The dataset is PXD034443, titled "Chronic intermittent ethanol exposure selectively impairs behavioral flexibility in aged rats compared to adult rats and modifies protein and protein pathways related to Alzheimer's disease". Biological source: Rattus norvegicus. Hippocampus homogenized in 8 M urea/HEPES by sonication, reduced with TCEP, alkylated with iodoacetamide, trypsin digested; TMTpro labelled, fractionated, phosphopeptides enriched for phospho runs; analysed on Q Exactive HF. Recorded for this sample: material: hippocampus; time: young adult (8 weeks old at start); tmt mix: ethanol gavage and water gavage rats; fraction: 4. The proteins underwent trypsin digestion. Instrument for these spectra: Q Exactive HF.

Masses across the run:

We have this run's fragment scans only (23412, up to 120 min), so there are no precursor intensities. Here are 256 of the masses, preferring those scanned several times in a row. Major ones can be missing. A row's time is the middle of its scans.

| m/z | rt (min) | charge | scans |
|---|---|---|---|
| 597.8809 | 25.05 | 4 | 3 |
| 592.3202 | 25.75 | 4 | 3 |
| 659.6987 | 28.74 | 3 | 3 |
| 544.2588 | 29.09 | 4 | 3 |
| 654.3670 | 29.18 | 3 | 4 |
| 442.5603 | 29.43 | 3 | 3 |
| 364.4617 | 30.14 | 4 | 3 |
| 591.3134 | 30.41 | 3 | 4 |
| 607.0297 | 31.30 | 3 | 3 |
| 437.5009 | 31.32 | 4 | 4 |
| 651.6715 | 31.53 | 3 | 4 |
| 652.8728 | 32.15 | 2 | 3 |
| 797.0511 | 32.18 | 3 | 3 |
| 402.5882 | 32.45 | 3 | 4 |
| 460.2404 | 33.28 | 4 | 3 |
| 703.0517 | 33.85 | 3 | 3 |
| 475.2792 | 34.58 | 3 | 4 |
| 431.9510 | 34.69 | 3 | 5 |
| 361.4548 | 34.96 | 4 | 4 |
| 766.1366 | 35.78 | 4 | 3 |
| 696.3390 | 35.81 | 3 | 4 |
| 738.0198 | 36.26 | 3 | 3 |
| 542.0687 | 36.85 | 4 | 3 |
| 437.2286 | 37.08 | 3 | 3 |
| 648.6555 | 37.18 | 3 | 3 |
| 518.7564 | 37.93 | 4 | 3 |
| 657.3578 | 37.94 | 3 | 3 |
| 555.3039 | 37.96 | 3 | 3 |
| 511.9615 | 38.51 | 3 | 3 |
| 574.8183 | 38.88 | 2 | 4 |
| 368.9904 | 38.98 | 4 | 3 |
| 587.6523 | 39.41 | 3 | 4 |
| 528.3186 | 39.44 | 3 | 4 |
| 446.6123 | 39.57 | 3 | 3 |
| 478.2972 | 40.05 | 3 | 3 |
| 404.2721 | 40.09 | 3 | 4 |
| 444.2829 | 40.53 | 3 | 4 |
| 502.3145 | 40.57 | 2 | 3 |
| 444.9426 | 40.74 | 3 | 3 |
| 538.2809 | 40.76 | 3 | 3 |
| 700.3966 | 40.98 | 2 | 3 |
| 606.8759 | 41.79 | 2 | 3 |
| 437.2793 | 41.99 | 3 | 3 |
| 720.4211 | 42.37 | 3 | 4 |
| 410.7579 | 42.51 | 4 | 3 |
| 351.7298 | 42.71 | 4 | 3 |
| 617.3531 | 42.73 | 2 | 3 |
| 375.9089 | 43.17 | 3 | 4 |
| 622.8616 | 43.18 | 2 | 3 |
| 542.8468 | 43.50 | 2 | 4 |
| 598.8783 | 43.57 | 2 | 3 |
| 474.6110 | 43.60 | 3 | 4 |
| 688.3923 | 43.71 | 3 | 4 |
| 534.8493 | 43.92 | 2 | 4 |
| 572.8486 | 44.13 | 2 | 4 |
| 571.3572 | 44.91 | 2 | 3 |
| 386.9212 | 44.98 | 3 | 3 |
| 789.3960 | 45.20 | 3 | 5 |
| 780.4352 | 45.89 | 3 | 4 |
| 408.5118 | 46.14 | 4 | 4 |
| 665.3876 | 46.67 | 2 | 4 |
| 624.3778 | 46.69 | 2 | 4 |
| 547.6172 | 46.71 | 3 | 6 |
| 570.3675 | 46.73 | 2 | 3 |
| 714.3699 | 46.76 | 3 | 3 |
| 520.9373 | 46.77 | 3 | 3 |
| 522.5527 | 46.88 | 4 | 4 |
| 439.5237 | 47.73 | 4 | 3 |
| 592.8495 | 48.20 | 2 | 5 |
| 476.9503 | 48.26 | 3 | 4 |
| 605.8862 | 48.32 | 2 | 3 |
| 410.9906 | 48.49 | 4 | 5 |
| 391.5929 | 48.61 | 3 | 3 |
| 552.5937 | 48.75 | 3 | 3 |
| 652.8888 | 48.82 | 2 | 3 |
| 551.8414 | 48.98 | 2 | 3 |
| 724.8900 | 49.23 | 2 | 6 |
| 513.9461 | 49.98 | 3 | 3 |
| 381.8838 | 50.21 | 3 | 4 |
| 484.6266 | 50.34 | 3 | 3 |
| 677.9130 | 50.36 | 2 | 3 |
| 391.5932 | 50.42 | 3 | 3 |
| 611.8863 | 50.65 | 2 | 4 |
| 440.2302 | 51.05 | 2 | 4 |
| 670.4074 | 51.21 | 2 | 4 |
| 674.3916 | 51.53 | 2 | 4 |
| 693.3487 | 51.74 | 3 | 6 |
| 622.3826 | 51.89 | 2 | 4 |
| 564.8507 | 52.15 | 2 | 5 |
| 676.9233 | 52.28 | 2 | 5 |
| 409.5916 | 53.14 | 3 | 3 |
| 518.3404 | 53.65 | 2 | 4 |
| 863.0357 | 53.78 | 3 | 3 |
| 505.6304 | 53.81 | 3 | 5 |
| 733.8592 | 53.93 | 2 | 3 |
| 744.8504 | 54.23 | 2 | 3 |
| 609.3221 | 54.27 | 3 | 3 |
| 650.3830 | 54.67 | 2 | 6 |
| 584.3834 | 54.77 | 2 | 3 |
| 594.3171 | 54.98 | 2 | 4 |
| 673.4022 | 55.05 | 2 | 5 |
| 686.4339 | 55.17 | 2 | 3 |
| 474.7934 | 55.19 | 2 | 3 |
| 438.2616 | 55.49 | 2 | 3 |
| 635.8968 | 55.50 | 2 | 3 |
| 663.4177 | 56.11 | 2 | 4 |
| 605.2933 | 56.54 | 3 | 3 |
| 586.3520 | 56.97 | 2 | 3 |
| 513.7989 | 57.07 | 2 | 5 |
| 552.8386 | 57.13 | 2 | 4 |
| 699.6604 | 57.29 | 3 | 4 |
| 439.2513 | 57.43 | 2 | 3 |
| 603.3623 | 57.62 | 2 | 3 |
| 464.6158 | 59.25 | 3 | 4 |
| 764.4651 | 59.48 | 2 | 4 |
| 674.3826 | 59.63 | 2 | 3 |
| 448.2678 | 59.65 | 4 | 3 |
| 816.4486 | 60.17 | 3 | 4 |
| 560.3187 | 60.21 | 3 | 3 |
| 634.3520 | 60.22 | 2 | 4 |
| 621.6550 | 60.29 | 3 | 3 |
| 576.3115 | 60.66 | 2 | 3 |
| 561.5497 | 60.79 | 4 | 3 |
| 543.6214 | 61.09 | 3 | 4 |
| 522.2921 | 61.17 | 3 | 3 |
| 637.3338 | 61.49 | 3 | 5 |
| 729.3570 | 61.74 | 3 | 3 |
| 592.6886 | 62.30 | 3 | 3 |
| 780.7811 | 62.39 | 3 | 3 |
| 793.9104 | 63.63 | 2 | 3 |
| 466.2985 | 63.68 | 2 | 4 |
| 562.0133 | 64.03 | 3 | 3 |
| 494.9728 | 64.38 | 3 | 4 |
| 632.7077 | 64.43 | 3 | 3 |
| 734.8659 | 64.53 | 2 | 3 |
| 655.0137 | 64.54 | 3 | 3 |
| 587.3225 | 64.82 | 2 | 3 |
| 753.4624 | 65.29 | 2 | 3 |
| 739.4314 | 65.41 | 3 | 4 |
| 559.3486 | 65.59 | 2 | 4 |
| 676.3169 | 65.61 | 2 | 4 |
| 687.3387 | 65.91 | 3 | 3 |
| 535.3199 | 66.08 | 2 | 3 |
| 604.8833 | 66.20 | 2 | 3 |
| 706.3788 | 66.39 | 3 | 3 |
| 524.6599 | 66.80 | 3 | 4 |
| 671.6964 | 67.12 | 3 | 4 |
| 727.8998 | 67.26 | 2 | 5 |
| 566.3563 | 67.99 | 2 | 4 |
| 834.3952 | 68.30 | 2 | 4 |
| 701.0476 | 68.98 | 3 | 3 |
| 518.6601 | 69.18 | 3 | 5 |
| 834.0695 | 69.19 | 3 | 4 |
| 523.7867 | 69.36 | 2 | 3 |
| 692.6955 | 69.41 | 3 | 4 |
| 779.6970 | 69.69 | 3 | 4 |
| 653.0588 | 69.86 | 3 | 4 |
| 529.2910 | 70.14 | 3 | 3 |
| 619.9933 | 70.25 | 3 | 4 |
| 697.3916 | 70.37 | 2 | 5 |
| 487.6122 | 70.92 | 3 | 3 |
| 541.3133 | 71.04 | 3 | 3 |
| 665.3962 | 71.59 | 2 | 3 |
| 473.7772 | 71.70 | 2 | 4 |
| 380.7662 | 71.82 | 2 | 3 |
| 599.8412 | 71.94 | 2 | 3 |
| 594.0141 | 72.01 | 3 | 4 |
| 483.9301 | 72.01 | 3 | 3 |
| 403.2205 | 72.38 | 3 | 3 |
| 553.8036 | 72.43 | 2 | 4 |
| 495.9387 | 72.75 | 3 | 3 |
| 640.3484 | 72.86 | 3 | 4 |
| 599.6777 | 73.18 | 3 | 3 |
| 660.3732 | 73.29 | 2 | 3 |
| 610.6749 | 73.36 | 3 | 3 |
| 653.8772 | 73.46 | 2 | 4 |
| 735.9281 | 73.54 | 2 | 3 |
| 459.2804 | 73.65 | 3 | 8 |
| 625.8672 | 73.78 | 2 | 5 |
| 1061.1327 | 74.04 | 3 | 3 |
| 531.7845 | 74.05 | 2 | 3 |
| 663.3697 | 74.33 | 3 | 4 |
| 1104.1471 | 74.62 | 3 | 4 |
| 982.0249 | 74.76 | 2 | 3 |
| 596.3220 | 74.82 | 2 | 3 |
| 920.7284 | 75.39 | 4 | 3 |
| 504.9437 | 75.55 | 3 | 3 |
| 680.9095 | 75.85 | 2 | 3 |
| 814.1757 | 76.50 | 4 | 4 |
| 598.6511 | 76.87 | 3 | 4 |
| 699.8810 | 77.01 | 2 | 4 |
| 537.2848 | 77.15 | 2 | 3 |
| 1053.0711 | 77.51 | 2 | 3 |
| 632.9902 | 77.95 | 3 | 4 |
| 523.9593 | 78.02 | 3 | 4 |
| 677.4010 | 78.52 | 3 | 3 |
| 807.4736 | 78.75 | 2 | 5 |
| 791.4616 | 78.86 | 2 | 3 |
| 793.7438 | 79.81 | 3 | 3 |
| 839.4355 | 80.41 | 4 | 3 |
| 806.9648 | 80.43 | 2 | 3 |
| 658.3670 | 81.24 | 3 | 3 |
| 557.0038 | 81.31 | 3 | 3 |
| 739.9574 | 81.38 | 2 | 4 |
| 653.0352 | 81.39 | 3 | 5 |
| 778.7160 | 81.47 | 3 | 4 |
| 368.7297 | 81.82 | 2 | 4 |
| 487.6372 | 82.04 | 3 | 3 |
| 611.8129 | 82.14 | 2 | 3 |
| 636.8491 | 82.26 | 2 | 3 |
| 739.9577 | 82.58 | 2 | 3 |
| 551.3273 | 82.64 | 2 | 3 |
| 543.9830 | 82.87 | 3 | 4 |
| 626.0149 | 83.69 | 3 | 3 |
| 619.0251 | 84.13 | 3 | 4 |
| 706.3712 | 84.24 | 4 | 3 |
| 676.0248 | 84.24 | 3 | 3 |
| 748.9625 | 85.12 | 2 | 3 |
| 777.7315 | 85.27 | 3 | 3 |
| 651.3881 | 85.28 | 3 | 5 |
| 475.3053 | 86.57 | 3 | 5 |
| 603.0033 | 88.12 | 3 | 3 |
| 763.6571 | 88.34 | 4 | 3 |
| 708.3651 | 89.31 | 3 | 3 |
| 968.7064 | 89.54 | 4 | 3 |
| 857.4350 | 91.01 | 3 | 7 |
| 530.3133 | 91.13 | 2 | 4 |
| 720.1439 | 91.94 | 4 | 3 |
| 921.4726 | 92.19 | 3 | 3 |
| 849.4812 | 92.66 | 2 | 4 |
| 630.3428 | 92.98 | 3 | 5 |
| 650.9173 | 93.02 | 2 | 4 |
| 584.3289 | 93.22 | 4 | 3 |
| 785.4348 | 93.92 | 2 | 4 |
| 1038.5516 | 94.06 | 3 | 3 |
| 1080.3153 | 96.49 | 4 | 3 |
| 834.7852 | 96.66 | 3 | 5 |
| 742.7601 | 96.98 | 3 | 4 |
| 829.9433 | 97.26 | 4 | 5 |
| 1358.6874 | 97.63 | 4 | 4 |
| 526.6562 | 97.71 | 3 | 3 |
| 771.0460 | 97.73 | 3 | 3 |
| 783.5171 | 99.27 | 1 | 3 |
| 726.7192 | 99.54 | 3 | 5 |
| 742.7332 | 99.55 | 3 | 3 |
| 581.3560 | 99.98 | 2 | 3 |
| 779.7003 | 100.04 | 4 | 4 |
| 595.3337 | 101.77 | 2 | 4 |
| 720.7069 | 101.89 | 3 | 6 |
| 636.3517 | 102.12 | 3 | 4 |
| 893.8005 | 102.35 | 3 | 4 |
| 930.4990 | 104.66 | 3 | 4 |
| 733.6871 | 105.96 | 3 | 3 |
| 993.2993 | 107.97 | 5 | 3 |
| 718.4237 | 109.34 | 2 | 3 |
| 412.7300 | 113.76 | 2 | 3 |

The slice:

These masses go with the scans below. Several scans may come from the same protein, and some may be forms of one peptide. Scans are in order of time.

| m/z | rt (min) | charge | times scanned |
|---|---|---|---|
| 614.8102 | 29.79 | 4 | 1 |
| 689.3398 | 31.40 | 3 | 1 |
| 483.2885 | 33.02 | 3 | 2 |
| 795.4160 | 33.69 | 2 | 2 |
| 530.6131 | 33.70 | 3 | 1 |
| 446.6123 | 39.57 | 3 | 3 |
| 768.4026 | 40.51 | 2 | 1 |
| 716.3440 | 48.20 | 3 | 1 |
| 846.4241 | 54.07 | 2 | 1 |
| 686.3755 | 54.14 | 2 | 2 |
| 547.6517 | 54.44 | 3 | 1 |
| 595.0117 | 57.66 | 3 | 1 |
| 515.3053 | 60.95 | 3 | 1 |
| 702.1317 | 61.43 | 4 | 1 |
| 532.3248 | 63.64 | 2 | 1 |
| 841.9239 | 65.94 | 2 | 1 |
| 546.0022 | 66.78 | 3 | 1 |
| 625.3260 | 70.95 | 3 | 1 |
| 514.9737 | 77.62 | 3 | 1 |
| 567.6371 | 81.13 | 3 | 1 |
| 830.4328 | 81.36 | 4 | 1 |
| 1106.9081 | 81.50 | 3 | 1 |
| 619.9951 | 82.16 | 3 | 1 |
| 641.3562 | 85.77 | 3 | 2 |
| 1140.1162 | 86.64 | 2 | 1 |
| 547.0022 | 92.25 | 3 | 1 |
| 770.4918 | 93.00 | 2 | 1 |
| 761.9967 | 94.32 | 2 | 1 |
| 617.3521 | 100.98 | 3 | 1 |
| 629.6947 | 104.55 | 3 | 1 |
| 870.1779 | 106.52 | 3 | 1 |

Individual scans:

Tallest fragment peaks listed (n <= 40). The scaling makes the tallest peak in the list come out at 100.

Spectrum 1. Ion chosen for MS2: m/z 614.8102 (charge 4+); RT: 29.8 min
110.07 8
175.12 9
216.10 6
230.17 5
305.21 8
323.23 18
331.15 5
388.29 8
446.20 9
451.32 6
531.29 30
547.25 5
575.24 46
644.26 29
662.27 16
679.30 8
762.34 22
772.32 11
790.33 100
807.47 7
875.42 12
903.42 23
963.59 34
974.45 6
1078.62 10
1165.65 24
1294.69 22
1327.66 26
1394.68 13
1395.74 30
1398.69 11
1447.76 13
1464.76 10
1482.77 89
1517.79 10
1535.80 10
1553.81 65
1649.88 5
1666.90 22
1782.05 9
Peptide call: RDSSESQLASTESDK(tmtpro)PTTGR
ID confidence: very strong, 99%
Alternatives: none
From: Uncharacterized protein RGD1308601_predicted (Ark2n, A6KMV3)
Marked peaks: 790.33 (b(7)), 1482.77 (y(11)), 1553.81 (y(12)), 575.24 (b(5)), 963.59 (y(6)), 531.29 (y(5)), 1395.74 (y(10)), 644.26 (b(6)-H2O), 1165.65 (y(8)), 903.42 (b(8)), 1666.90 (y(13)), 762.34 (a(7)), 1294.69 (y(9)), 662.27 (b(6)), 875.42 (a(8)), 772.32 (b(7)-H2O), 1535.80 (y(12)-H2O), 1078.62 (y(7)), 1464.76 (y(11)-H2O), 446.20 (b(4)), 175.12 (y(1)), 305.21 (whole tag), 216.10 (SQ internal), 974.45 (b(9)), 547.25 (a(5)), 1649.88 (y(13)-NH3)

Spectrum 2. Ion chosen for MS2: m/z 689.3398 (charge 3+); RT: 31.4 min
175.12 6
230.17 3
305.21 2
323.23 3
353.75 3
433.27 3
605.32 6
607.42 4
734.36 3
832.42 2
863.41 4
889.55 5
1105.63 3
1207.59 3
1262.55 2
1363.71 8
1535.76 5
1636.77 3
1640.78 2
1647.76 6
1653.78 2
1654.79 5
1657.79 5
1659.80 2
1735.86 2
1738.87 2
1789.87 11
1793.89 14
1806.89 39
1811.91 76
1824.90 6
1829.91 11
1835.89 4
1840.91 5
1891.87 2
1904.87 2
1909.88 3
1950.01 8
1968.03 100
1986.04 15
Peptide call: (tmtpro)-QGDEESENS(ph)VK(tmtpro)R
ID confidence: strong, 90%
Alternatives: (tmtpro)-QGDEES(ph)ENSVK(tmtpro)R (very weak, 5%)
The fragments leave the site open.
From: Adenylate cyclase type 9 (Adcy9, M0R5U4)
Marked peaks for the leading candidate: 1363.71 (y(9)-H3PO4), 175.12 (y(1)), 605.32 (b(3)), 889.55 (y(5)-H3PO4), 1535.76 (y(11)-H3PO4), 607.42 (y(2)), 863.41 (b(5)), 734.36 (b(4)), 433.27 (b(1)), 1105.63 (y(7)-H3PO4), 353.75 (y(3)++), 1262.55 (b(9)-H3PO4), 305.21 (whole tag)

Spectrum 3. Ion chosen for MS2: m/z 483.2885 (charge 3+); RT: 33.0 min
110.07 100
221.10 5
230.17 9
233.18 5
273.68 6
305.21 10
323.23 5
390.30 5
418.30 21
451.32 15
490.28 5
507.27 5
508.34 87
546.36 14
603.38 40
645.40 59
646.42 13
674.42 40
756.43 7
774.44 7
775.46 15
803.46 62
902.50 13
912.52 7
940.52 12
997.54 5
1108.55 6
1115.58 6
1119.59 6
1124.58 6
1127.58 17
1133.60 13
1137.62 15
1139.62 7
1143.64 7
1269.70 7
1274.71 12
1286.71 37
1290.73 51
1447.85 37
Peptide call: (tmtpro)-LQGAEHGK(tmtpro)
ID confidence: very strong, 99%
Alternatives: none
From: Cytoplasmic dynein 1 light intermediate chain 2 (Dync1li2, Q62698)
Marked peaks: 110.07 (immonium H), 508.34 (y(2)), 803.46 (b(5)), 645.40 (y(3)), 603.38 (b(3)), 674.42 (b(4)), 1447.85 (precursor), 418.30 (b(1)), 775.46 (a(5)), 451.32 (y(1)), 546.36 (b(2)), 646.42 (a(4)), 902.50 (y(6)), 940.52 (b(6)), 305.21 (whole tag), 774.44 (y(4)), 756.43 (y(4)-H2O), 912.52 (a(6)), 390.30 (a(1)), 507.27 (y(7)-NH3++), 997.54 (b(7))

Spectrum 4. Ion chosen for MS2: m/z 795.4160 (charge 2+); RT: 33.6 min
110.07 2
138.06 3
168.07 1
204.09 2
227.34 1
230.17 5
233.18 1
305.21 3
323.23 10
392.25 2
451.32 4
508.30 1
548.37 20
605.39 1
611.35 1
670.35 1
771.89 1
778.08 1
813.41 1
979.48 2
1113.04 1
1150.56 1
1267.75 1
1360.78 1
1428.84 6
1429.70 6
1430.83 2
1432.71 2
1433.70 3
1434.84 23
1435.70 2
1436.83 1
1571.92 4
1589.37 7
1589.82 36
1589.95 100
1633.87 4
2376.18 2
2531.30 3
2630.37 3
Peptide call: (tmtpro)-SFTHSDC(cam)K(tmtpro)
ID confidence: strong, 90%
Alternatives: none
From: Glutamate receptor ionotropic, NMDA 2B (Grin2b, Q00960)
Marked peaks: 1589.82 (precursor), 451.32 (y(1)), 305.21 (whole tag), 110.07 (immonium H), 979.48 (b(6)), 392.25 (b(1)), 813.41 (y(4)), 611.35 (y(2))

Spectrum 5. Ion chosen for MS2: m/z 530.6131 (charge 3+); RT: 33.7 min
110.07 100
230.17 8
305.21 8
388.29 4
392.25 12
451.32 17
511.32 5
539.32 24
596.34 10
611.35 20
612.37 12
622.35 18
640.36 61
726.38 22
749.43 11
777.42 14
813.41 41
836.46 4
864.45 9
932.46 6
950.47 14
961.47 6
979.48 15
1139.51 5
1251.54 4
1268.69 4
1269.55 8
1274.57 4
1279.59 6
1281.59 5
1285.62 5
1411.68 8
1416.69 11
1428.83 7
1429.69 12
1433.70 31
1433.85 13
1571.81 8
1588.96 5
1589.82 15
The same neutral mass as scan 4, at another charge and at about the same time. The peaks in common include that scan's b(1), b(6), y(1), y(2) and y(4).
Peptide call: (tmtpro)-SFTHSDC(cam)K(tmtpro)
ID confidence: very strong, 99%
Alternatives: none
From: Glutamate receptor ionotropic, NMDA 2B (Grin2b, Q00960)
Marked peaks: 110.07 (immonium H), 640.36 (b(3)), 813.41 (y(4)), 539.32 (b(2)), 726.38 (y(3)), 611.35 (y(2)), 622.35 (b(3)-H2O), 451.32 (y(1)), 1589.82 (precursor), 979.48 (b(6)), 777.42 (b(4)), 950.47 (y(5)), 392.25 (b(1)), 612.37 (a(3)), 749.43 (a(4)), 864.45 (b(5)), 305.21 (whole tag), 932.46 (y(5)-H2O), 961.47 (b(6)-H2O), 511.32 (a(2)), 1139.51 (b(7)), 836.46 (a(5))

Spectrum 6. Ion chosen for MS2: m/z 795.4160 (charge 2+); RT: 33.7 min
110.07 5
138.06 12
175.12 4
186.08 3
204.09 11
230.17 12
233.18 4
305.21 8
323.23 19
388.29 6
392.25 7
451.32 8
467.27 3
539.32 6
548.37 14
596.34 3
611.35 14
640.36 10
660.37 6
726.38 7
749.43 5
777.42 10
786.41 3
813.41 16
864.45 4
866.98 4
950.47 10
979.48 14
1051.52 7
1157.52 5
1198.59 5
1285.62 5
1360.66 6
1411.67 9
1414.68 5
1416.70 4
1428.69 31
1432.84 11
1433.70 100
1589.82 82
Same precursor as scan 4 and at about the same time. Recurring here: that scan's b(1), b(6), y(1), y(2) and y(4).
Peptide call: (tmtpro)-SFTHSDC(cam)K(tmtpro)
ID confidence: very strong, 99%
Alternatives: none
From: Glutamate receptor ionotropic, NMDA 2B (Grin2b, Q00960)
Marked peaks: 1589.82 (precursor), 813.41 (y(4)), 611.35 (y(2)), 979.48 (b(6)), 777.42 (b(4)), 950.47 (y(5)), 640.36 (b(3)), 305.21 (whole tag), 451.32 (y(1)), 1051.52 (y(6)), 726.38 (y(3)), 392.25 (b(1)), 539.32 (b(2)), 749.43 (a(4)), 110.07 (immonium H), 1198.59 (y(7)), 864.45 (b(5)), 786.41 (precursor-H2O++)

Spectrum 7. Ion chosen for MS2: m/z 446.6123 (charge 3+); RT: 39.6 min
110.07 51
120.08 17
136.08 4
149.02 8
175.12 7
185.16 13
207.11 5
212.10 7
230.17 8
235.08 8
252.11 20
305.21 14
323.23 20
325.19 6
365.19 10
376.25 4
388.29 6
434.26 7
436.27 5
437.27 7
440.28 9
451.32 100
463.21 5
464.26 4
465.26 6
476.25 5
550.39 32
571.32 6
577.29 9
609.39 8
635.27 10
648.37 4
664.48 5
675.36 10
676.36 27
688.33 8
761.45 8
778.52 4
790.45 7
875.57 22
Peptide call: VLNHPNIVK(tmtpro)
ID confidence: very strong, 99%
Alternatives: none
From: Serine/threonine-protein kinase MARK2 (Mark2, O08679)
Marked peaks: 451.32 (y(1)), 110.07 (immonium H), 550.39 (y(2)), 252.11 (NH internal), 305.21 (whole tag), 185.16 (a(2)), 675.36 (b(6)), 365.19 (LNH internal), 212.10 (PN internal), 325.19 (PNI internal), 436.27 (a(4)), 463.21 (NHPN internal), 464.26 (b(4))

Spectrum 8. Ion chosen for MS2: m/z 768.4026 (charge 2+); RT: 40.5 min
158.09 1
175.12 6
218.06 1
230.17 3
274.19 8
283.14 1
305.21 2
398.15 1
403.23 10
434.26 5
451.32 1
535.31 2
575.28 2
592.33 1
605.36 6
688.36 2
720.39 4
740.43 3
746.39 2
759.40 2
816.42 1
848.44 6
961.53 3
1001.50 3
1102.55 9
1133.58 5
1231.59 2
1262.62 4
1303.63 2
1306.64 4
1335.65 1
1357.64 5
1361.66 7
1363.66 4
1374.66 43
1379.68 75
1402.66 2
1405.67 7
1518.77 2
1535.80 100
Peptide call: (tmtpro)-ETGQQIGDEVR
ID confidence: very strong, 99%
Alternatives: none
From: Egl nine homolog 1 (Egln1, P59722)
Marked peaks: 1535.80 (precursor), 403.23 (y(3)), 1102.55 (y(10)), 274.19 (y(2)), 848.44 (b(5)), 175.12 (y(1)), 1133.58 (b(8)), 434.26 (b(1)), 1262.62 (b(9)), 720.39 (b(4)), 1001.50 (y(9)), 961.53 (b(6)), 305.21 (whole tag), 575.28 (y(5)), 535.31 (b(2)), 759.40 (precursor-H2O++), 688.36 (y(6)), 592.33 (b(3)), 816.42 (y(7)), 158.09 (y(1)-NH3)

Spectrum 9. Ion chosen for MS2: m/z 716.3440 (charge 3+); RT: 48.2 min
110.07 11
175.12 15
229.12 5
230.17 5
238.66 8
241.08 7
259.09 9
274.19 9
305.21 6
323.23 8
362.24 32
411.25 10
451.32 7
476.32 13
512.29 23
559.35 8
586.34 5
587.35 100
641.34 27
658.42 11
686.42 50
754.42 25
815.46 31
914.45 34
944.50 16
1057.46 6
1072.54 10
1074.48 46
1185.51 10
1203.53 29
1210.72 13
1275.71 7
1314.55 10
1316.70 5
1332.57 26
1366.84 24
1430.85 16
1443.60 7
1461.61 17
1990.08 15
Peptide call: (tmtpro)-GPQVEEEC(cam)C(cam)LETHVR
ID confidence: very strong, 99%
Alternatives: none
From: Protein-arginine deiminase type-2 (Padi2, P20717)
Marked peaks: 587.35 (b(3)), 686.42 (b(4)), 1074.48 (y(8)), 914.45 (y(7)), 362.24 (b(1)), 815.46 (b(5)), 1203.53 (y(9)), 641.34 (y(5)), 1332.57 (y(10)), 754.42 (y(6)), 512.29 (y(4)), 1461.61 (y(11)), 944.50 (b(6)), 175.12 (y(1)), 658.42 (a(4)), 110.07 (immonium H), 411.25 (y(3)), 1314.55 (y(10)-H2O), 1185.51 (y(9)-H2O), 259.09 (EE internal), 274.19 (y(2)), 559.35 (a(3)), 241.08 (EE-H2O internal), 1443.60 (y(11)-H2O), 305.21 (whole tag), 1057.46 (y(8)-NH3), 229.12 (VE internal)

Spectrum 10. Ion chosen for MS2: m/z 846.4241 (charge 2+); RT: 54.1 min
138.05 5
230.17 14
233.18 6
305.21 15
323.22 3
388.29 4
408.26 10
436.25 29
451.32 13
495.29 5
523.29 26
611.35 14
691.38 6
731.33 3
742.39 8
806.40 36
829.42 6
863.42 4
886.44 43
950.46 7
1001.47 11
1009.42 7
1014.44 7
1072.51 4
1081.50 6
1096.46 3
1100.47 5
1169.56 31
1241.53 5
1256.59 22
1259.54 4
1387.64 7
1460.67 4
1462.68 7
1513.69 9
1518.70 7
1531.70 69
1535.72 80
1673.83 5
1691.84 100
Peptide call: (tmtpro)-MSPADGSMC(cam)K(tmtpro)
ID confidence: very strong, 99%
Alternatives: none
From: Spondin-1 (Spon1, P35446)
Marked peaks: 1691.84 (precursor), 886.44 (y(5)), 806.40 (b(5)), 1169.56 (y(8)), 436.25 (b(1)), 523.29 (b(2)), 1256.59 (y(9)), 305.21 (whole tag), 611.35 (y(2)), 451.32 (y(1)), 1001.47 (y(6)), 408.26 (a(1)), 742.39 (y(3)), 950.46 (b(7)), 1081.50 (b(8)), 691.38 (b(4)), 829.42 (y(4)), 495.29 (a(2)), 1241.53 (b(9)), 863.42 (b(6)), 1072.51 (y(7))

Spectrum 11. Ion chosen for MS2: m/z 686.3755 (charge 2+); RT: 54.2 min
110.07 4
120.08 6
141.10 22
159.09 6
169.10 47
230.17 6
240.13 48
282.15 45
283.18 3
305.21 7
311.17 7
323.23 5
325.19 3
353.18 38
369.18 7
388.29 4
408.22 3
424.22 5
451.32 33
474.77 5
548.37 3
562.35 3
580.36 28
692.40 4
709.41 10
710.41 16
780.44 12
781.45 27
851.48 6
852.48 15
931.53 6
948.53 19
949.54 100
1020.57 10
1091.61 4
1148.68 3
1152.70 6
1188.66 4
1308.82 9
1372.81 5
Peptide call: (ac)-AAPAAPAAEEK(tmtpro)
ID confidence: very strong, 99%
Alternatives: none
From: 1,4-alpha-glucan branching enzyme (Gbe1, A0A0G2JTB2)
Marked peaks: 240.13 (APA internal), 282.15 (b(3)), 353.18 (b(4)), 451.32 (y(1)), 580.36 (y(2)), 948.53 (y(6)), 780.44 (y(4)), 709.41 (y(3)), 311.17 (APAA internal), 369.18 (PAAE internal), 305.21 (whole tag), 851.48 (y(5)), 474.77 (y(6)++), 424.22 (b(5)), 408.22 (PAAPA internal), 562.35 (y(2)-H2O), 325.19 (a(4))

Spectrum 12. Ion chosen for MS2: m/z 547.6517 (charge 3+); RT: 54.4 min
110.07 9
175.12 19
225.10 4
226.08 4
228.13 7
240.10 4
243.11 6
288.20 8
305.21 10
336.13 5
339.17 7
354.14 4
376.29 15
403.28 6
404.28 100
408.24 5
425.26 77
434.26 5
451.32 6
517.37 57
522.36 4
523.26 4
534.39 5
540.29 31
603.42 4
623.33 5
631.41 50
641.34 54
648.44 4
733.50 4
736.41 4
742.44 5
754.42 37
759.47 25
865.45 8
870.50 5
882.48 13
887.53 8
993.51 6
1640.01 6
Peptide call: none found

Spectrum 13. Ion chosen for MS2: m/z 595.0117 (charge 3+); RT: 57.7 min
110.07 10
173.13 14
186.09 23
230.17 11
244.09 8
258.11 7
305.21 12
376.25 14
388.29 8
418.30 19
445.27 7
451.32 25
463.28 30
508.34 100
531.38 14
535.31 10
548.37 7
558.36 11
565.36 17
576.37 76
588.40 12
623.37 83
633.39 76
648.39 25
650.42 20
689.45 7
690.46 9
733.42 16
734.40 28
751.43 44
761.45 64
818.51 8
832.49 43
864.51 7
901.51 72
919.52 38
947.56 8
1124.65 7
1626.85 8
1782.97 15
Peptide call: (tmtpro)-ASLGQASIQN(deam)GK(tmtpro)
ID confidence: very strong, 99%
Alternatives: none
From: Serine/threonine-protein kinase MARK2 (Mark2, O08679)
Marked peaks: 508.34 (y(2)), 623.37 (y(3)), 633.39 (b(4)), 576.37 (b(3)), 901.51 (b(7)-H2O), 761.45 (b(5)), 751.43 (y(4)), 832.49 (b(6)), 919.52 (b(7)), 463.28 (b(2)), 734.40 (y(4)-NH3), 451.32 (y(1)), 186.09 (GQ internal), 733.42 (y(4)-H2O), 376.25 (b(1)), 305.21 (whole tag), 558.36 (b(3)-H2O), 244.09 (QN(deam) internal), 548.37 (a(3)), 864.51 (y(5)), 445.27 (b(2)-H2O)

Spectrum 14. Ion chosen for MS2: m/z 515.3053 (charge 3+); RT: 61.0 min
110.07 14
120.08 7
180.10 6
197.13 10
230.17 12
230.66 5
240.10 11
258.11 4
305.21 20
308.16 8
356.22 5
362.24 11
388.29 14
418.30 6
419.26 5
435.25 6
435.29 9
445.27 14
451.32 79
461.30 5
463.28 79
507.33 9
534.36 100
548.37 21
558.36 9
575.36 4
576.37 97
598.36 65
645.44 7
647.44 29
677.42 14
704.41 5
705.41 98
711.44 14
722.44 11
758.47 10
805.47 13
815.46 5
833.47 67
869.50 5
Peptide call: (tmtpro)-GTLEQIM(ox)K(tmtpro)
ID confidence: very strong, 99%
Alternatives: none
From: Serine/threonine-protein kinase MARK2 (Mark2, O08679) (or a close relative)
Marked peaks: 534.36 (y(2)-CH4SO), 705.41 (b(4)), 576.37 (b(3)), 451.32 (y(1)), 463.28 (b(2)), 833.47 (b(5)), 598.36 (y(2)), 647.44 (y(3)-CH4SO), 548.37 (a(3)), 305.21 (whole tag), 677.42 (a(4)), 445.27 (b(2)-H2O), 711.44 (y(3)), 805.47 (a(5)), 362.24 (b(1)), 240.10 (EQ-H2O internal), 558.36 (b(3)-H2O), 435.29 (a(2)), 815.46 (b(5)-H2O), 356.22 (y(3)++), 258.11 (EQ internal)

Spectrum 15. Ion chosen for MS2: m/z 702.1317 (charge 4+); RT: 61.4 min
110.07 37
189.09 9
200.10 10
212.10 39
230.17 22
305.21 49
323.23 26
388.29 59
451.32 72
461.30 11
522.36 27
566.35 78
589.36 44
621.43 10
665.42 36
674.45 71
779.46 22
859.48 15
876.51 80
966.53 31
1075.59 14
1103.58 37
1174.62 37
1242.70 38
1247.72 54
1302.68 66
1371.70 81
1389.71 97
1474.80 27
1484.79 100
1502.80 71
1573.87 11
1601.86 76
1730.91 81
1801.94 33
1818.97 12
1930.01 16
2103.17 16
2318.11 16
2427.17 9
Peptide call: (tmtpro)-SSLATMAHAQSLVEAQPNVDK(tmtpro)
ID confidence: very strong, 99%
Alternatives: none
From: 2-oxoglutarate dehydrogenase complex component E1 (Ogdh, Q5XI78)
Marked peaks: 1484.79 (b(12)-H2O), 1389.71 (b(11)), 1730.91 (b(14)), 1371.70 (b(11)-H2O), 876.51 (y(5)), 566.35 (y(2)), 1601.86 (b(13)), 451.32 (y(1)), 1502.80 (b(12)), 1302.68 (b(10)), 305.21 (whole tag), 212.10 (PN internal), 1174.62 (b(9)), 110.07 (immonium H), 1103.58 (b(8)), 665.42 (y(3)), 1801.94 (b(15)), 966.53 (b(7)), 1474.80 (a(12)), 779.46 (y(4)), 1930.01 (b(16)), 859.48 (y(5)-NH3), 1075.59 (a(8)), 1573.87 (a(13)), 200.10 (AQ internal)

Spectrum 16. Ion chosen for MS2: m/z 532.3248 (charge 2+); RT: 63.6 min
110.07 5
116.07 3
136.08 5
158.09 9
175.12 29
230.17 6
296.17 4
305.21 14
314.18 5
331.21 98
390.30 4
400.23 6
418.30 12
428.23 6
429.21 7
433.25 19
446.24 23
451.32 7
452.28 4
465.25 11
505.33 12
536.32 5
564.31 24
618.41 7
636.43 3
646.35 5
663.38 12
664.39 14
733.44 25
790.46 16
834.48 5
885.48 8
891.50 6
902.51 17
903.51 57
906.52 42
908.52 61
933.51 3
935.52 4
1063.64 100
Peptide call: (tmtpro)-LSLN(deam)GVR
ID confidence: very strong, 99%
Alternatives: none
From: Serine/threonine-protein kinase MARK2 (Mark2, O08679) (or a close relative)
Marked peaks: 1063.64 (precursor), 331.21 (y(3)), 175.12 (y(1)), 733.44 (b(4)), 446.24 (y(4)), 790.46 (b(5)), 305.21 (whole tag), 418.30 (b(1)), 505.33 (b(2)), 158.09 (y(1)-NH3), 429.21 (y(4)-NH3), 618.41 (b(3)), 428.23 (y(4)-H2O), 646.35 (y(6)), 314.18 (y(3)-NH3), 390.30 (a(1))

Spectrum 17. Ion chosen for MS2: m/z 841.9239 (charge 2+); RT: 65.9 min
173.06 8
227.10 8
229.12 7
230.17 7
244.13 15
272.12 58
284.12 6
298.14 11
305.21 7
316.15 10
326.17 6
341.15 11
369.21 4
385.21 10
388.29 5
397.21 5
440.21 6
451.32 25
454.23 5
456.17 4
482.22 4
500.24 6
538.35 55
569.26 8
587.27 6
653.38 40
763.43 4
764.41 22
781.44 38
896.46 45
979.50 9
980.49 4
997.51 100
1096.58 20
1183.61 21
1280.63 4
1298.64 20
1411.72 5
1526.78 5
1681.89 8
Peptide call: DGVLDSVTDQDSK(tmtpro)
ID confidence: very strong, 99%
Alternatives: none
From: Ig kappa chain C region, A allele (P01836)
Marked peaks: 997.51 (y(6)), 272.12 (b(3)), 538.35 (y(2)), 896.46 (y(5)), 653.38 (y(3)), 781.44 (y(4)), 451.32 (y(1)), 764.41 (y(4)-NH3), 1183.61 (y(8)), 1096.58 (y(7)), 1298.64 (y(9)), 244.13 (a(3)), 298.14 (LDS-H2O internal), 316.15 (LDS internal), 385.21 (b(4)), 979.50 (y(6)-H2O), 173.06 (b(2)), 569.26 (b(6)-H2O), 229.12 (LD internal), 305.21 (whole tag), 587.27 (b(6)), 500.24 (b(5)), 1411.72 (y(10)), 980.49 (y(6)-NH3), 482.22 (b(5)-H2O), 763.43 (y(4)-H2O), 1280.63 (y(9)-H2O)

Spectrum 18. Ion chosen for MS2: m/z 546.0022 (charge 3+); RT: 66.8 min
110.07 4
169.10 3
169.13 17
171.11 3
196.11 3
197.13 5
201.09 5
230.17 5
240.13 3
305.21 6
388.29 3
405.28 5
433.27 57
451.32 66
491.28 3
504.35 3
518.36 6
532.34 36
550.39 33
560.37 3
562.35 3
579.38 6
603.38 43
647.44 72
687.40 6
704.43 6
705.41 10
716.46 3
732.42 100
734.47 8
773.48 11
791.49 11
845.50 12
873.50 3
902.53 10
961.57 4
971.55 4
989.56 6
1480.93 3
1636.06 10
Peptide call: (tmtpro)-QVAELGSPVK(tmtpro)
ID confidence: very strong, 99%
Alternatives: none
From: Spondin-1 (Spon1, P35446)
Marked peaks: 732.42 (b(4)), 647.44 (y(3)), 451.32 (y(1)), 433.27 (b(1)), 603.38 (b(3)), 532.34 (b(2)), 550.39 (y(2)), 169.13 (PV-CO internal), 845.50 (b(5)), 791.49 (y(5)), 773.48 (y(5)-H2O), 902.53 (b(6)), 734.47 (y(4)), 989.56 (b(7)), 704.43 (a(4)), 305.21 (whole tag), 201.09 (AE internal), 197.13 (PV internal), 405.28 (a(1)), 971.55 (b(7)-H2O), 961.57 (a(7)), 504.35 (a(2)), 716.46 (y(4)-H2O), 171.11 (VA internal)

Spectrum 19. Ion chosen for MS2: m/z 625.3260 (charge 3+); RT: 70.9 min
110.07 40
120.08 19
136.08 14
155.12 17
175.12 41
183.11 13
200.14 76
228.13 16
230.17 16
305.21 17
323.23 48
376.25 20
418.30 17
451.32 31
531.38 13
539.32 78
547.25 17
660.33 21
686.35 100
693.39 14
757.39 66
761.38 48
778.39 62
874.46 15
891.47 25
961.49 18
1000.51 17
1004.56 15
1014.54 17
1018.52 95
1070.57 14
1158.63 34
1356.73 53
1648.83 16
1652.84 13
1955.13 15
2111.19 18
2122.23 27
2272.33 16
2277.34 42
Peptide call: (tmtpro)-AYM(ox)AVGSLTINEER
ID confidence: very strong, 99%
Alternatives: none
From: Glutamate receptor ionotropic, NMDA 2B (Grin2b, Q00960)
Marked peaks: 686.35 (b(3)), 1018.52 (y(9)), 539.32 (b(2)), 200.14 (IN-CO internal), 757.39 (b(4)), 761.38 (y(6)), 175.12 (y(1)), 660.33 (y(5)), 376.25 (b(1)), 961.49 (y(8)), 547.25 (y(4)), 1000.51 (b(7)), 305.21 (whole tag), 228.13 (IN internal), 874.46 (y(7)), 136.08 (immonium Y), 693.39 (b(4)-CH4SO)

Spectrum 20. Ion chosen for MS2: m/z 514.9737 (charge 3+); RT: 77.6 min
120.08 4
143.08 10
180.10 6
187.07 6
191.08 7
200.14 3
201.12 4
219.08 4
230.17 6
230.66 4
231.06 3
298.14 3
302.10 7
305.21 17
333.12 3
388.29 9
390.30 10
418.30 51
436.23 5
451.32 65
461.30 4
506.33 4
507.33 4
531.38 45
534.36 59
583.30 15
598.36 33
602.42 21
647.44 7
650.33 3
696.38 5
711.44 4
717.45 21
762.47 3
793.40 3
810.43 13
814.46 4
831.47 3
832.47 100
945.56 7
Peptide call: (tmtpro)-IIADDLM(ox)K(tmtpro)
ID confidence: very strong, 99%
Alternatives: none
From: Adenylate cyclase type 9 (Adcy9, M0R5U4)
Marked peaks: 832.47 (b(5)), 451.32 (y(1)), 534.36 (y(2)-CH4SO), 418.30 (b(1)), 531.38 (b(2)), 598.36 (y(2)), 602.42 (b(3)), 717.45 (b(4)), 305.21 (whole tag), 390.30 (a(1)), 647.44 (y(3)-CH4SO), 945.56 (b(6)), 302.10 (ADD internal), 187.07 (AD internal), 814.46 (b(5)-H2O), 711.44 (y(3)), 231.06 (DD internal), 762.47 (y(4)-CH4SO)

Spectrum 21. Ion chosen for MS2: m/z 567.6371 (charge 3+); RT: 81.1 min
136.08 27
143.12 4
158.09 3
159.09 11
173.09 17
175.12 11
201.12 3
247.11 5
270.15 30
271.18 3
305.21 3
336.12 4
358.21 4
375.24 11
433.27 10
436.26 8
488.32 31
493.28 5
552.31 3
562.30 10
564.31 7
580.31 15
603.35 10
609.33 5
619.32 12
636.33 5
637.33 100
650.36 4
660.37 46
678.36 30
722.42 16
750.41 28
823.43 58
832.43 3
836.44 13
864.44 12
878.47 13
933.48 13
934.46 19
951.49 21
Peptide call: (tmtpro)-MGSGIQYGDISLR
ID confidence: very strong, 99%
Alternatives: none
From: Ras-related protein Rab-4B (Rab4b, P51146)
Marked peaks: 637.33 (b(4)), 823.43 (y(7)), 660.37 (y(6)), 488.32 (y(4)), 750.41 (b(5)), 136.08 (immonium Y), 951.49 (y(8)), 934.46 (y(8)-NH3), 722.42 (a(5)), 580.31 (b(3)), 878.47 (b(6)), 933.48 (y(8)-H2O), 619.32 (b(4)-H2O), 175.12 (y(1)), 375.24 (y(3)), 562.30 (b(3)-H2O), 603.35 (y(5)), 436.26 (b(1)), 609.33 (a(4)), 493.28 (b(2)), 336.12 (YGD internal), 358.21 (y(3)-NH3), 201.12 (IS internal), 305.21 (whole tag), 552.31 (a(3)), 158.09 (y(1)-NH3), 271.18 (y(2)-NH3)

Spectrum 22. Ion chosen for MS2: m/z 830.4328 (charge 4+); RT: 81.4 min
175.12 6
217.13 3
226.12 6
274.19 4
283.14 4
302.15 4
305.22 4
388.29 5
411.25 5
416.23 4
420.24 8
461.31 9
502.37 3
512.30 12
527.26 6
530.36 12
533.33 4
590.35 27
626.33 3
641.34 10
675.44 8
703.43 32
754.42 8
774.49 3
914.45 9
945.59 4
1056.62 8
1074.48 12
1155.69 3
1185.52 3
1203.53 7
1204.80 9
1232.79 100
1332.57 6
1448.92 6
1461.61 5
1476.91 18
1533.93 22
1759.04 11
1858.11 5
Relative to scan 9, this peptide measures about 1171.69 Da heavier. Recurring here: scan 9's y(4), y(5), y(6), y(7), y(8), y(9), y(10) and y(11). Shifted by that mass: scan 9's b(1) to 1533.93 (b(9) here), b(3) to 1759.04 (b(11) here), b(4) to 1858.11 (b(12) here).
Peptide call: (tmtpro)-DLGIPK(tmtpro)PFGPQVEEEC(cam)C(cam)LETHVR
ID confidence: very strong, 99%
Alternatives: none
From: Protein-arginine deiminase type-2 (Padi2, P20717)
Marked peaks: 1232.79 (b(6)), 703.43 (b(4)), 590.35 (b(3)), 1533.93 (b(9)), 1476.91 (b(8)), 512.30 (y(4)), 530.36 (PK(tmtpro) internal), 1074.48 (y(8)), 1759.04 (b(11)), 641.34 (y(5)), 914.45 (y(7)), 1204.80 (a(6)), 675.44 (a(4)), 754.42 (y(6)), 420.24 (b(1)), 1203.53 (y(9)), 1332.57 (y(10)), 175.12 (y(1)), 527.26 (PFGPQ internal), 226.12 (PQ internal), 1448.92 (a(8)), 411.25 (y(3)), 1461.61 (y(11)), 1858.11 (b(12)), 274.19 (y(2)), 302.15 (PFG internal), 305.22 (whole tag), 533.33 (b(2)), 283.14 (GPQ internal), 774.49 (PK(tmtpro)PF internal), 502.37 (PK(tmtpro)-CO internal), 626.33 (PFGPQV internal), 1185.52 (y(9)-H2O)

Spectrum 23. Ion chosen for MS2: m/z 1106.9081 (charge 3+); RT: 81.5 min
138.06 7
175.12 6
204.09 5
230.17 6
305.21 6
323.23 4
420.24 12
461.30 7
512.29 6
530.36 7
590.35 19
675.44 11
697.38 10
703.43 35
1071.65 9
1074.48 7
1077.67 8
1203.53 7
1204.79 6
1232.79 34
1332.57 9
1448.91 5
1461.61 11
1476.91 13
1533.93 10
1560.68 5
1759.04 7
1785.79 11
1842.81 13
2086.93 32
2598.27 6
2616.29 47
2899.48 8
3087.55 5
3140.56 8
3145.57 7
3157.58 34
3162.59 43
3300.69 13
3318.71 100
Same neutral mass as scan 22, in a different charge state and at about the same time. The peaks in common include scan 22's b(9), b(11), y(1), y(4), y(8), y(9), y(10) and y(11).
Peptide call: (tmtpro)-DLGIPK(tmtpro)PFGPQVEEEC(cam)C(cam)LETHVR
ID confidence: very strong, 99%
Alternatives: none
From: Protein-arginine deiminase type-2 (Padi2, P20717)
Marked peaks: 3318.71 (precursor), 2616.29 (y(19)), 703.43 (b(4)), 1232.79 (b(6)), 2086.93 (y(17)), 590.35 (b(3)), 1476.91 (b(8)), 1842.81 (y(15)), 420.24 (b(1)), 1785.79 (y(14)), 675.44 (a(4)), 1461.61 (y(11)), 1533.93 (b(9)), 1332.57 (y(10)), 2899.48 (y(22)), 1074.48 (y(8)), 530.36 (PK(tmtpro) internal), 1203.53 (y(9)), 1759.04 (b(11)), 305.21 (whole tag), 512.29 (y(4)), 175.12 (y(1)), 2598.27 (y(19)-H2O), 1204.79 (a(6)), 1560.68 (y(12)), 1448.91 (a(8))

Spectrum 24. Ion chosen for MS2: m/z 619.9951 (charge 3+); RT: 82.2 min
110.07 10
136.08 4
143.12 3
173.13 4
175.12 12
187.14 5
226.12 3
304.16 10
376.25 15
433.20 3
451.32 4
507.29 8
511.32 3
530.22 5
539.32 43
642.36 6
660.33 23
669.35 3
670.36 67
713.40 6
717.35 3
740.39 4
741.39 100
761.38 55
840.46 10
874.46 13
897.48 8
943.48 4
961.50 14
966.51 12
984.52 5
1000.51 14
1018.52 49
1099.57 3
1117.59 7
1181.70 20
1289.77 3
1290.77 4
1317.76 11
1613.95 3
Compared with scan 19, this peptide measures about 15.99 Da lighter. Recurring here: that scan's b(1), b(2), y(1), y(5), y(6), y(7), y(8) and y(9). Shifted by that mass: scan 19's b(3) to 670.36, b(4) to 741.39, b(7) to 984.52.
Peptide call: (tmtpro)-AYMAVGSLTINEER
ID confidence: very strong, 99%
Alternatives: none
From: Glutamate receptor ionotropic, NMDA 2B (Grin2b, Q00960)
Marked peaks: 741.39 (b(4)), 670.36 (b(3)), 761.38 (y(6)), 1018.52 (y(9)), 539.32 (b(2)), 660.33 (y(5)), 376.25 (b(1)), 1000.51 (y(9)-H2O), 961.50 (y(8)), 874.46 (y(7)), 966.51 (b(7)-H2O), 175.12 (y(1)), 840.46 (b(5)), 304.16 (y(2)), 897.48 (b(6)), 1117.59 (y(10)), 713.40 (a(4)), 642.36 (a(3)), 984.52 (b(7)), 530.22 (y(4)-NH3), 136.08 (immonium Y), 943.48 (y(8)-H2O), 1099.57 (y(10)-H2O), 511.32 (a(2)), 433.20 (y(3))

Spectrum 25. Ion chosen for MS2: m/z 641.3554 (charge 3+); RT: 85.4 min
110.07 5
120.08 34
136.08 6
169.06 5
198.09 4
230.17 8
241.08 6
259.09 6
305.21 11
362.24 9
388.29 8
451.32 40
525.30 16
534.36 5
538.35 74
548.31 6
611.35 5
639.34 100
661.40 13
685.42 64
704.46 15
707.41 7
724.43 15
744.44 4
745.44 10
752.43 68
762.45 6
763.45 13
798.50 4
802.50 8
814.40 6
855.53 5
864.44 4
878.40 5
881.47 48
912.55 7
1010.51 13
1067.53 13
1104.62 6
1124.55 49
Peptide call: (tmtpro)-GYNIEEGGLFSK(tmtpro)
ID confidence: very strong, 99%
Alternatives: none
From: AFG1-like ATPase (Afg1l, Q32PX9)
Marked peaks: 639.34 (b(3)), 538.35 (y(2)), 752.43 (b(4)), 685.42 (y(3)), 1124.55 (b(8)), 881.47 (b(5)), 451.32 (y(1)), 120.08 (immonium F), 525.30 (b(2)), 724.43 (a(4)), 1067.53 (b(7)), 1010.51 (b(6)), 305.21 (whole tag), 362.24 (b(1)), 912.55 (y(6)), 259.09 (EE internal), 136.08 (immonium Y), 241.08 (EE-H2O internal), 855.53 (y(5)), 611.35 (a(3)), 798.50 (y(4)), 864.44 (b(5)-NH3)

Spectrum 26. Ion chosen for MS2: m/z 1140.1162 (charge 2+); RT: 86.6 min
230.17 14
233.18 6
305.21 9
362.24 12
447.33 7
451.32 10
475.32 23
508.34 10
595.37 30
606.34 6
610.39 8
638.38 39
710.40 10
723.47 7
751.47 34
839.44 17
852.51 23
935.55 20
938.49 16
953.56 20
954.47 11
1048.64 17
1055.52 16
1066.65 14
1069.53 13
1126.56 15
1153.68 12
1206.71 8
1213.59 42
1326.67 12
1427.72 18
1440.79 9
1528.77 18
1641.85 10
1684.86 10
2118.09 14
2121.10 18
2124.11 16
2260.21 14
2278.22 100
Peptide call: (tmtpro)-GLYLTTISATDEDSGK(tmtpro)
ID confidence: very strong, 99%
Alternatives: none
From: Protocadherin 9 (Pcdh9, A0A8I5ZK96)
Marked peaks: 1213.59 (y(9)), 638.38 (b(3)), 751.47 (b(4)), 595.37 (y(3)), 475.32 (b(2)), 852.51 (b(5)), 953.56 (b(6)), 935.55 (b(6)-H2O), 1528.77 (y(12)), 1427.72 (y(11)), 1048.64 (b(7)-H2O), 839.44 (y(5)), 1055.52 (y(7)), 1126.56 (y(8)), 1066.65 (b(7)), 1153.68 (b(8)), 1326.67 (y(10)), 362.24 (b(1)), 954.47 (y(6)), 508.34 (y(2)), 451.32 (y(1)), 1684.86 (b(13)), 1641.85 (y(13)), 710.40 (y(4)), 305.21 (whole tag), 1440.79 (b(11)), 610.39 (a(3)), 1206.71 (b(9)-H2O), 447.33 (a(2)), 723.47 (a(4))

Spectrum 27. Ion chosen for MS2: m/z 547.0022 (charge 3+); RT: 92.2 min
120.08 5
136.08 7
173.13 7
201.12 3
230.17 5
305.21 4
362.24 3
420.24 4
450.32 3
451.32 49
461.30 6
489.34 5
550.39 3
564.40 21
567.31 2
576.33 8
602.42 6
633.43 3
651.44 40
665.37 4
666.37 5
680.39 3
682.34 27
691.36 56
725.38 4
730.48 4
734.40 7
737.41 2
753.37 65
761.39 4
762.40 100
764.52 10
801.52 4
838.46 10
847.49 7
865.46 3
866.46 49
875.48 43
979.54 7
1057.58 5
Peptide call: (tmtpro)-GVDDALLSLK(tmtpro)
ID confidence: very strong, 99%
Alternatives: none
From: Glutamate receptor ionotropic, NMDA 2B (Grin2b, Q00960)
Marked peaks: 762.40 (b(5)), 691.36 (b(4)), 451.32 (y(1)), 875.48 (b(6)), 651.44 (y(3)), 564.40 (y(2)), 764.52 (y(4)), 576.33 (b(3)), 173.13 (LS-CO internal), 847.49 (a(6)), 734.40 (a(5)), 461.30 (b(2)), 1057.58 (b(8)-H2O), 305.21 (whole tag), 201.12 (LS internal), 362.24 (b(1)), 633.43 (y(3)-H2O)

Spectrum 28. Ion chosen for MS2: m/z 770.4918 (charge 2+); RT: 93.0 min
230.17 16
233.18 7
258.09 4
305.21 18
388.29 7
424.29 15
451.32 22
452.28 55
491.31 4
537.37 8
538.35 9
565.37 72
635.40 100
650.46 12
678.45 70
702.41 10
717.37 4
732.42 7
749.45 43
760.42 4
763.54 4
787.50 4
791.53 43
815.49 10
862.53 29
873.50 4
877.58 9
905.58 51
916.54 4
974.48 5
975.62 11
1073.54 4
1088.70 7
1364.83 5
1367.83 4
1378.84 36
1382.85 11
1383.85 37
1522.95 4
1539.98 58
Peptide call: (tmtpro)-FLILNPSK(tmtpro)
ID confidence: very strong, 99%
Alternatives: none
From: Serine/threonine-protein kinase MARK2 (Mark2, O08679)
Marked peaks: 635.40 (y(3)), 565.37 (b(2)), 678.45 (b(3)), 1539.98 (precursor), 452.28 (b(1)), 905.58 (b(5)), 791.53 (b(4)), 749.45 (y(4)), 862.53 (y(5)), 451.32 (y(1)), 305.21 (whole tag), 424.29 (a(1)), 650.46 (a(3)), 975.62 (y(6)), 877.58 (a(5)), 538.35 (y(2)), 537.37 (a(2)), 1088.70 (y(7)), 732.42 (y(4)-NH3), 763.54 (a(4))

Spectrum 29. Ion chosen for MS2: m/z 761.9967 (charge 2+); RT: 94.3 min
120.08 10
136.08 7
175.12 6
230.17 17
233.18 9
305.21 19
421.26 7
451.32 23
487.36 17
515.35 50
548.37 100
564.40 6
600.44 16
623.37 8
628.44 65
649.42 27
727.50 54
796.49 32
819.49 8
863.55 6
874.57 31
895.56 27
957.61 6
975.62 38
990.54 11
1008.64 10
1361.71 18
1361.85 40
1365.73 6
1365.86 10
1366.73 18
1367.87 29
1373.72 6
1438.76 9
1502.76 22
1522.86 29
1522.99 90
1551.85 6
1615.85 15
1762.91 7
Peptide call: (tmtpro)-PLIVFTPK(tmtpro)
ID confidence: very strong, 99%
Alternatives: none
From: 2-oxoglutarate dehydrogenase complex component E1 (Ogdh, Q5XI78) (or a close relative)
Marked peaks: 548.37 (y(2)), 1522.99 (precursor), 628.44 (b(3)), 727.50 (b(4)), 515.35 (b(2)), 975.62 (b(6)), 796.49 (y(4)), 874.57 (b(5)), 649.42 (y(3)), 895.56 (y(5)), 451.32 (y(1)), 305.21 (whole tag), 487.36 (a(2)), 600.44 (a(3)), 1008.64 (y(6)), 120.08 (immonium F), 957.61 (b(6)-H2O)

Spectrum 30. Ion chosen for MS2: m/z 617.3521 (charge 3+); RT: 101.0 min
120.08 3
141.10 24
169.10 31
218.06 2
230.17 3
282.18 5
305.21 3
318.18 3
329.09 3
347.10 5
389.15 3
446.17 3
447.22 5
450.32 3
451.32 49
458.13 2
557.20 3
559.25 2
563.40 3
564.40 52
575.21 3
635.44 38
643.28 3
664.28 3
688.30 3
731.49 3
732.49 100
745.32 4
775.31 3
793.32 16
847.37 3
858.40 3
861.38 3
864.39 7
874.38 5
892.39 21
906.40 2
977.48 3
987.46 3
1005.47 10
Peptide call: FGLEGC(cam)EVLIPALK(tmtpro)
ID confidence: very strong, 99%
Alternatives: none
From: 2-oxoglutarate dehydrogenase complex component E1 (Ogdh, Q5XI78)
Marked peaks: 732.49 (y(4)), 564.40 (y(2)), 451.32 (y(1)), 635.44 (y(3)), 169.10 (PA internal), 141.10 (PA-CO internal), 892.39 (b(8)), 793.32 (b(7)), 1005.47 (b(9)), 864.39 (a(8)), 874.38 (b(8)-H2O), 347.10 (EGC(cam) internal), 447.22 (b(4)), 282.18 (IPA internal), 775.31 (b(7)-H2O), 389.15 (C(cam)EV internal), 120.08 (immonium F), 664.28 (b(6)), 446.17 (GC(cam)EV internal), 305.21 (whole tag), 318.18 (b(3)), 329.09 (EGC(cam)-H2O internal), 987.46 (b(9)-H2O), 977.48 (a(9)), 218.06 (GC(cam) internal)

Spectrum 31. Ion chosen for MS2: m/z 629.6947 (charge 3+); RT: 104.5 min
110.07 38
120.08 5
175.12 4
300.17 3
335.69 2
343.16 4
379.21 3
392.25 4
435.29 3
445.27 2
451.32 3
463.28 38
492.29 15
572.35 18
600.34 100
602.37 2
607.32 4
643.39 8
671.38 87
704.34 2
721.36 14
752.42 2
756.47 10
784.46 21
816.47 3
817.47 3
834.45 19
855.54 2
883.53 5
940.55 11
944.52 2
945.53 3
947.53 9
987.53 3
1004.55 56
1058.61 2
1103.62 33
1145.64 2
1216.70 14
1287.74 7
Peptide call: (tmtpro)-SAHALVGLLNDLFGR
ID confidence: very strong, 99%
Alternatives: none
From: Adenylate cyclase type 9 (Adcy9, M0R5U4)
Marked peaks: 600.34 (b(3)), 671.38 (b(4)), 1004.55 (y(9)), 463.28 (b(2)), 110.07 (immonium H), 1103.62 (y(10)), 784.46 (b(5)), 834.45 (y(7)), 572.35 (a(3)), 492.29 (y(4)), 721.36 (y(6)), 1216.70 (y(11)), 940.55 (b(7)), 756.47 (a(5)), 947.53 (y(8)), 643.39 (a(4)), 1287.74 (y(12)), 120.08 (immonium F), 883.53 (b(6)), 607.32 (y(5)), 175.12 (y(1)), 343.16 (LND internal), 392.25 (b(1)), 987.53 (y(9)-NH3), 435.29 (a(2)), 379.21 (y(3)), 704.34 (y(6)-NH3), 855.54 (a(6)), 445.27 (b(2)-H2O)

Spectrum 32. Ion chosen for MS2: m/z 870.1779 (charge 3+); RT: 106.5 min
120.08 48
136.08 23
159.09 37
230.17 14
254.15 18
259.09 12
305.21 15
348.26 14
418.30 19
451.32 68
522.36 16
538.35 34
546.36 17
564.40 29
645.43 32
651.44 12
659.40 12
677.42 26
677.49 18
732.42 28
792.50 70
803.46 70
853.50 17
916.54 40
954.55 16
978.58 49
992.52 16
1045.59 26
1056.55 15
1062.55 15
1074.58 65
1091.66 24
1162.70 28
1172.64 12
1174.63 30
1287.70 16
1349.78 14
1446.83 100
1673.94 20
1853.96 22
Peptide call: (tmtpro)-IQVFWIAPPTGTGC(cam)VILK(tmtpro)
ID confidence: very strong, 99%
Alternatives: none
From: Spondin-1 (Spon1, P35446)
Marked peaks: 1446.83 (y(11)), 792.50 (b(4)), 451.32 (y(1)), 978.58 (b(5)), 120.08 (immonium F), 159.09 (immonium W), 645.43 (b(3)), 564.40 (y(2)), 1162.70 (b(7)), 1091.66 (b(6)), 418.30 (b(1)), 677.49 (y(3)), 546.36 (b(2)), 305.21 (whole tag), 1349.78 (y(10))

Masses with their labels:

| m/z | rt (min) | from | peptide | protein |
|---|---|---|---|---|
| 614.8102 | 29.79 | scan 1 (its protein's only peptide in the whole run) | RDSSESQLASTESDK(tmtpro)PTTGR | Ark2n (rests on one peptide) |
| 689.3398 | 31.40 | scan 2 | (tmtpro)-QGDEESENS(ph)VK(tmtpro)R (site uncertain) | Adcy9 |
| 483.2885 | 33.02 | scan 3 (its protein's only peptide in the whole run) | (tmtpro)-LQGAEHGK(tmtpro) | Dync1li2 (rests on one peptide) |
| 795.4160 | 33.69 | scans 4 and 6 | (tmtpro)-SFTHSDC(cam)K(tmtpro) | Grin2b |
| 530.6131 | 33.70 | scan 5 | (tmtpro)-SFTHSDC(cam)K(tmtpro) | Grin2b |
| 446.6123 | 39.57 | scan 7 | VLNHPNIVK(tmtpro) | Mark2 |
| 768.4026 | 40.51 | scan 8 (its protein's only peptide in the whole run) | (tmtpro)-ETGQQIGDEVR | Egln1 (rests on one peptide) |
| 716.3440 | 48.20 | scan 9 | (tmtpro)-GPQVEEEC(cam)C(cam)LETHVR | Padi2 |
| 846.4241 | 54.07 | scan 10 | (tmtpro)-MSPADGSMC(cam)K(tmtpro) | Spon1 |
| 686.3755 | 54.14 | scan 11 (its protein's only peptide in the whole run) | (ac)-AAPAAPAAEEK(tmtpro) | Gbe1 (rests on one peptide) |
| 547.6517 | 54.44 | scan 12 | unknown | - |
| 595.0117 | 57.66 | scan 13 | (tmtpro)-ASLGQASIQN(deam)GK(tmtpro) | Mark2 |
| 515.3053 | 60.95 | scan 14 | (tmtpro)-GTLEQIM(ox)K(tmtpro) | Mark2 (or a close relative) |
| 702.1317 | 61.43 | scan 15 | (tmtpro)-SSLATMAHAQSLVEAQPNVDK(tmtpro) | Ogdh |
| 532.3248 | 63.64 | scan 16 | (tmtpro)-LSLN(deam)GVR | Mark2 (or a close relative) |
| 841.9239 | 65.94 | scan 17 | DGVLDSVTDQDSK(tmtpro) | Ig kappa chain C region, A allele (P01836) |
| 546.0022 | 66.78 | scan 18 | (tmtpro)-QVAELGSPVK(tmtpro) | Spon1 |
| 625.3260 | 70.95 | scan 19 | (tmtpro)-AYM(ox)AVGSLTINEER | Grin2b |
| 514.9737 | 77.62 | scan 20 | (tmtpro)-IIADDLM(ox)K(tmtpro) | Adcy9 |
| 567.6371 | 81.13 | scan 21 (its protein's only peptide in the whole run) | (tmtpro)-MGSGIQYGDISLR | Rab4b (rests on one peptide) |
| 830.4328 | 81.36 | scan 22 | (tmtpro)-DLGIPK(tmtpro)PFGPQVEEEC(cam)C(cam)LETHVR | Padi2 |
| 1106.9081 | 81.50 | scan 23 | (tmtpro)-DLGIPK(tmtpro)PFGPQVEEEC(cam)C(cam)LETHVR | Padi2 |
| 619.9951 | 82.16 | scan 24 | (tmtpro)-AYMAVGSLTINEER | Grin2b |
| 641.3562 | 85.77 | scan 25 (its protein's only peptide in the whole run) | (tmtpro)-GYNIEEGGLFSK(tmtpro) | Afg1l (rests on one peptide) |
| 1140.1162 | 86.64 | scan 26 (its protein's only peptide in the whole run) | (tmtpro)-GLYLTTISATDEDSGK(tmtpro) | Pcdh9 (rests on one peptide) |
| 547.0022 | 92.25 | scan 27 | (tmtpro)-GVDDALLSLK(tmtpro) | Grin2b |
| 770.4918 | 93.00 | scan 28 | (tmtpro)-FLILNPSK(tmtpro) | Mark2 |
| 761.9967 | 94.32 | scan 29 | (tmtpro)-PLIVFTPK(tmtpro) | Ogdh (or a close relative) |
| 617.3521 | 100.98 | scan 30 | FGLEGC(cam)EVLIPALK(tmtpro) | Ogdh |
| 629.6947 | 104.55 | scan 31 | (tmtpro)-SAHALVGLLNDLFGR | Adcy9 |
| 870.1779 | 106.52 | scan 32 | (tmtpro)-IQVFWIAPPTGTGC(cam)VILK(tmtpro) | Spon1 |

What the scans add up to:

- Scans 2, 20 and 31: 3 peptides of Adenylate cyclase type 9 (Adcy9, M0R5U4). These scans cover residues 341-360 and 411-425 of its 1373 residues.
- Scans 4, 5, 6, 19, 24 and 27: 3 peptides of Glutamate receptor ionotropic, NMDA 2B (Grin2b, Q00960). These scans cover residues 506-519, 713-722 and 940-947 of its 1482 residues.
- Scans 7, 13, 14, 16 and 28: 5 peptides of Serine/threonine-protein kinase MARK2 (Mark2, O08679). These scans cover residues 106-114, 284-291, 293-300, 489-500 and 692-698 of its 722 residues. 2 of the peptides could also come from a close relative.
- Scans 9, 22 and 23: 2 peptides of Protein-arginine deiminase type-2 (Padi2, P20717). These scans cover residues 597-619 of its 665 residues.
- Scans 10, 18 and 32: 3 peptides of Spondin-1 (Spon1, P35446). These scans cover residues 143-160, 258-267 and 587-596 of its 807 residues.
- Scans 15, 29 and 30: 3 peptides of 2-oxoglutarate dehydrogenase complex component E1 (Ogdh, Q5XI78). These scans cover residues 102-122, 278-291 and 853-860 of its 1023 residues. 1 of the peptides could also come from a close relative.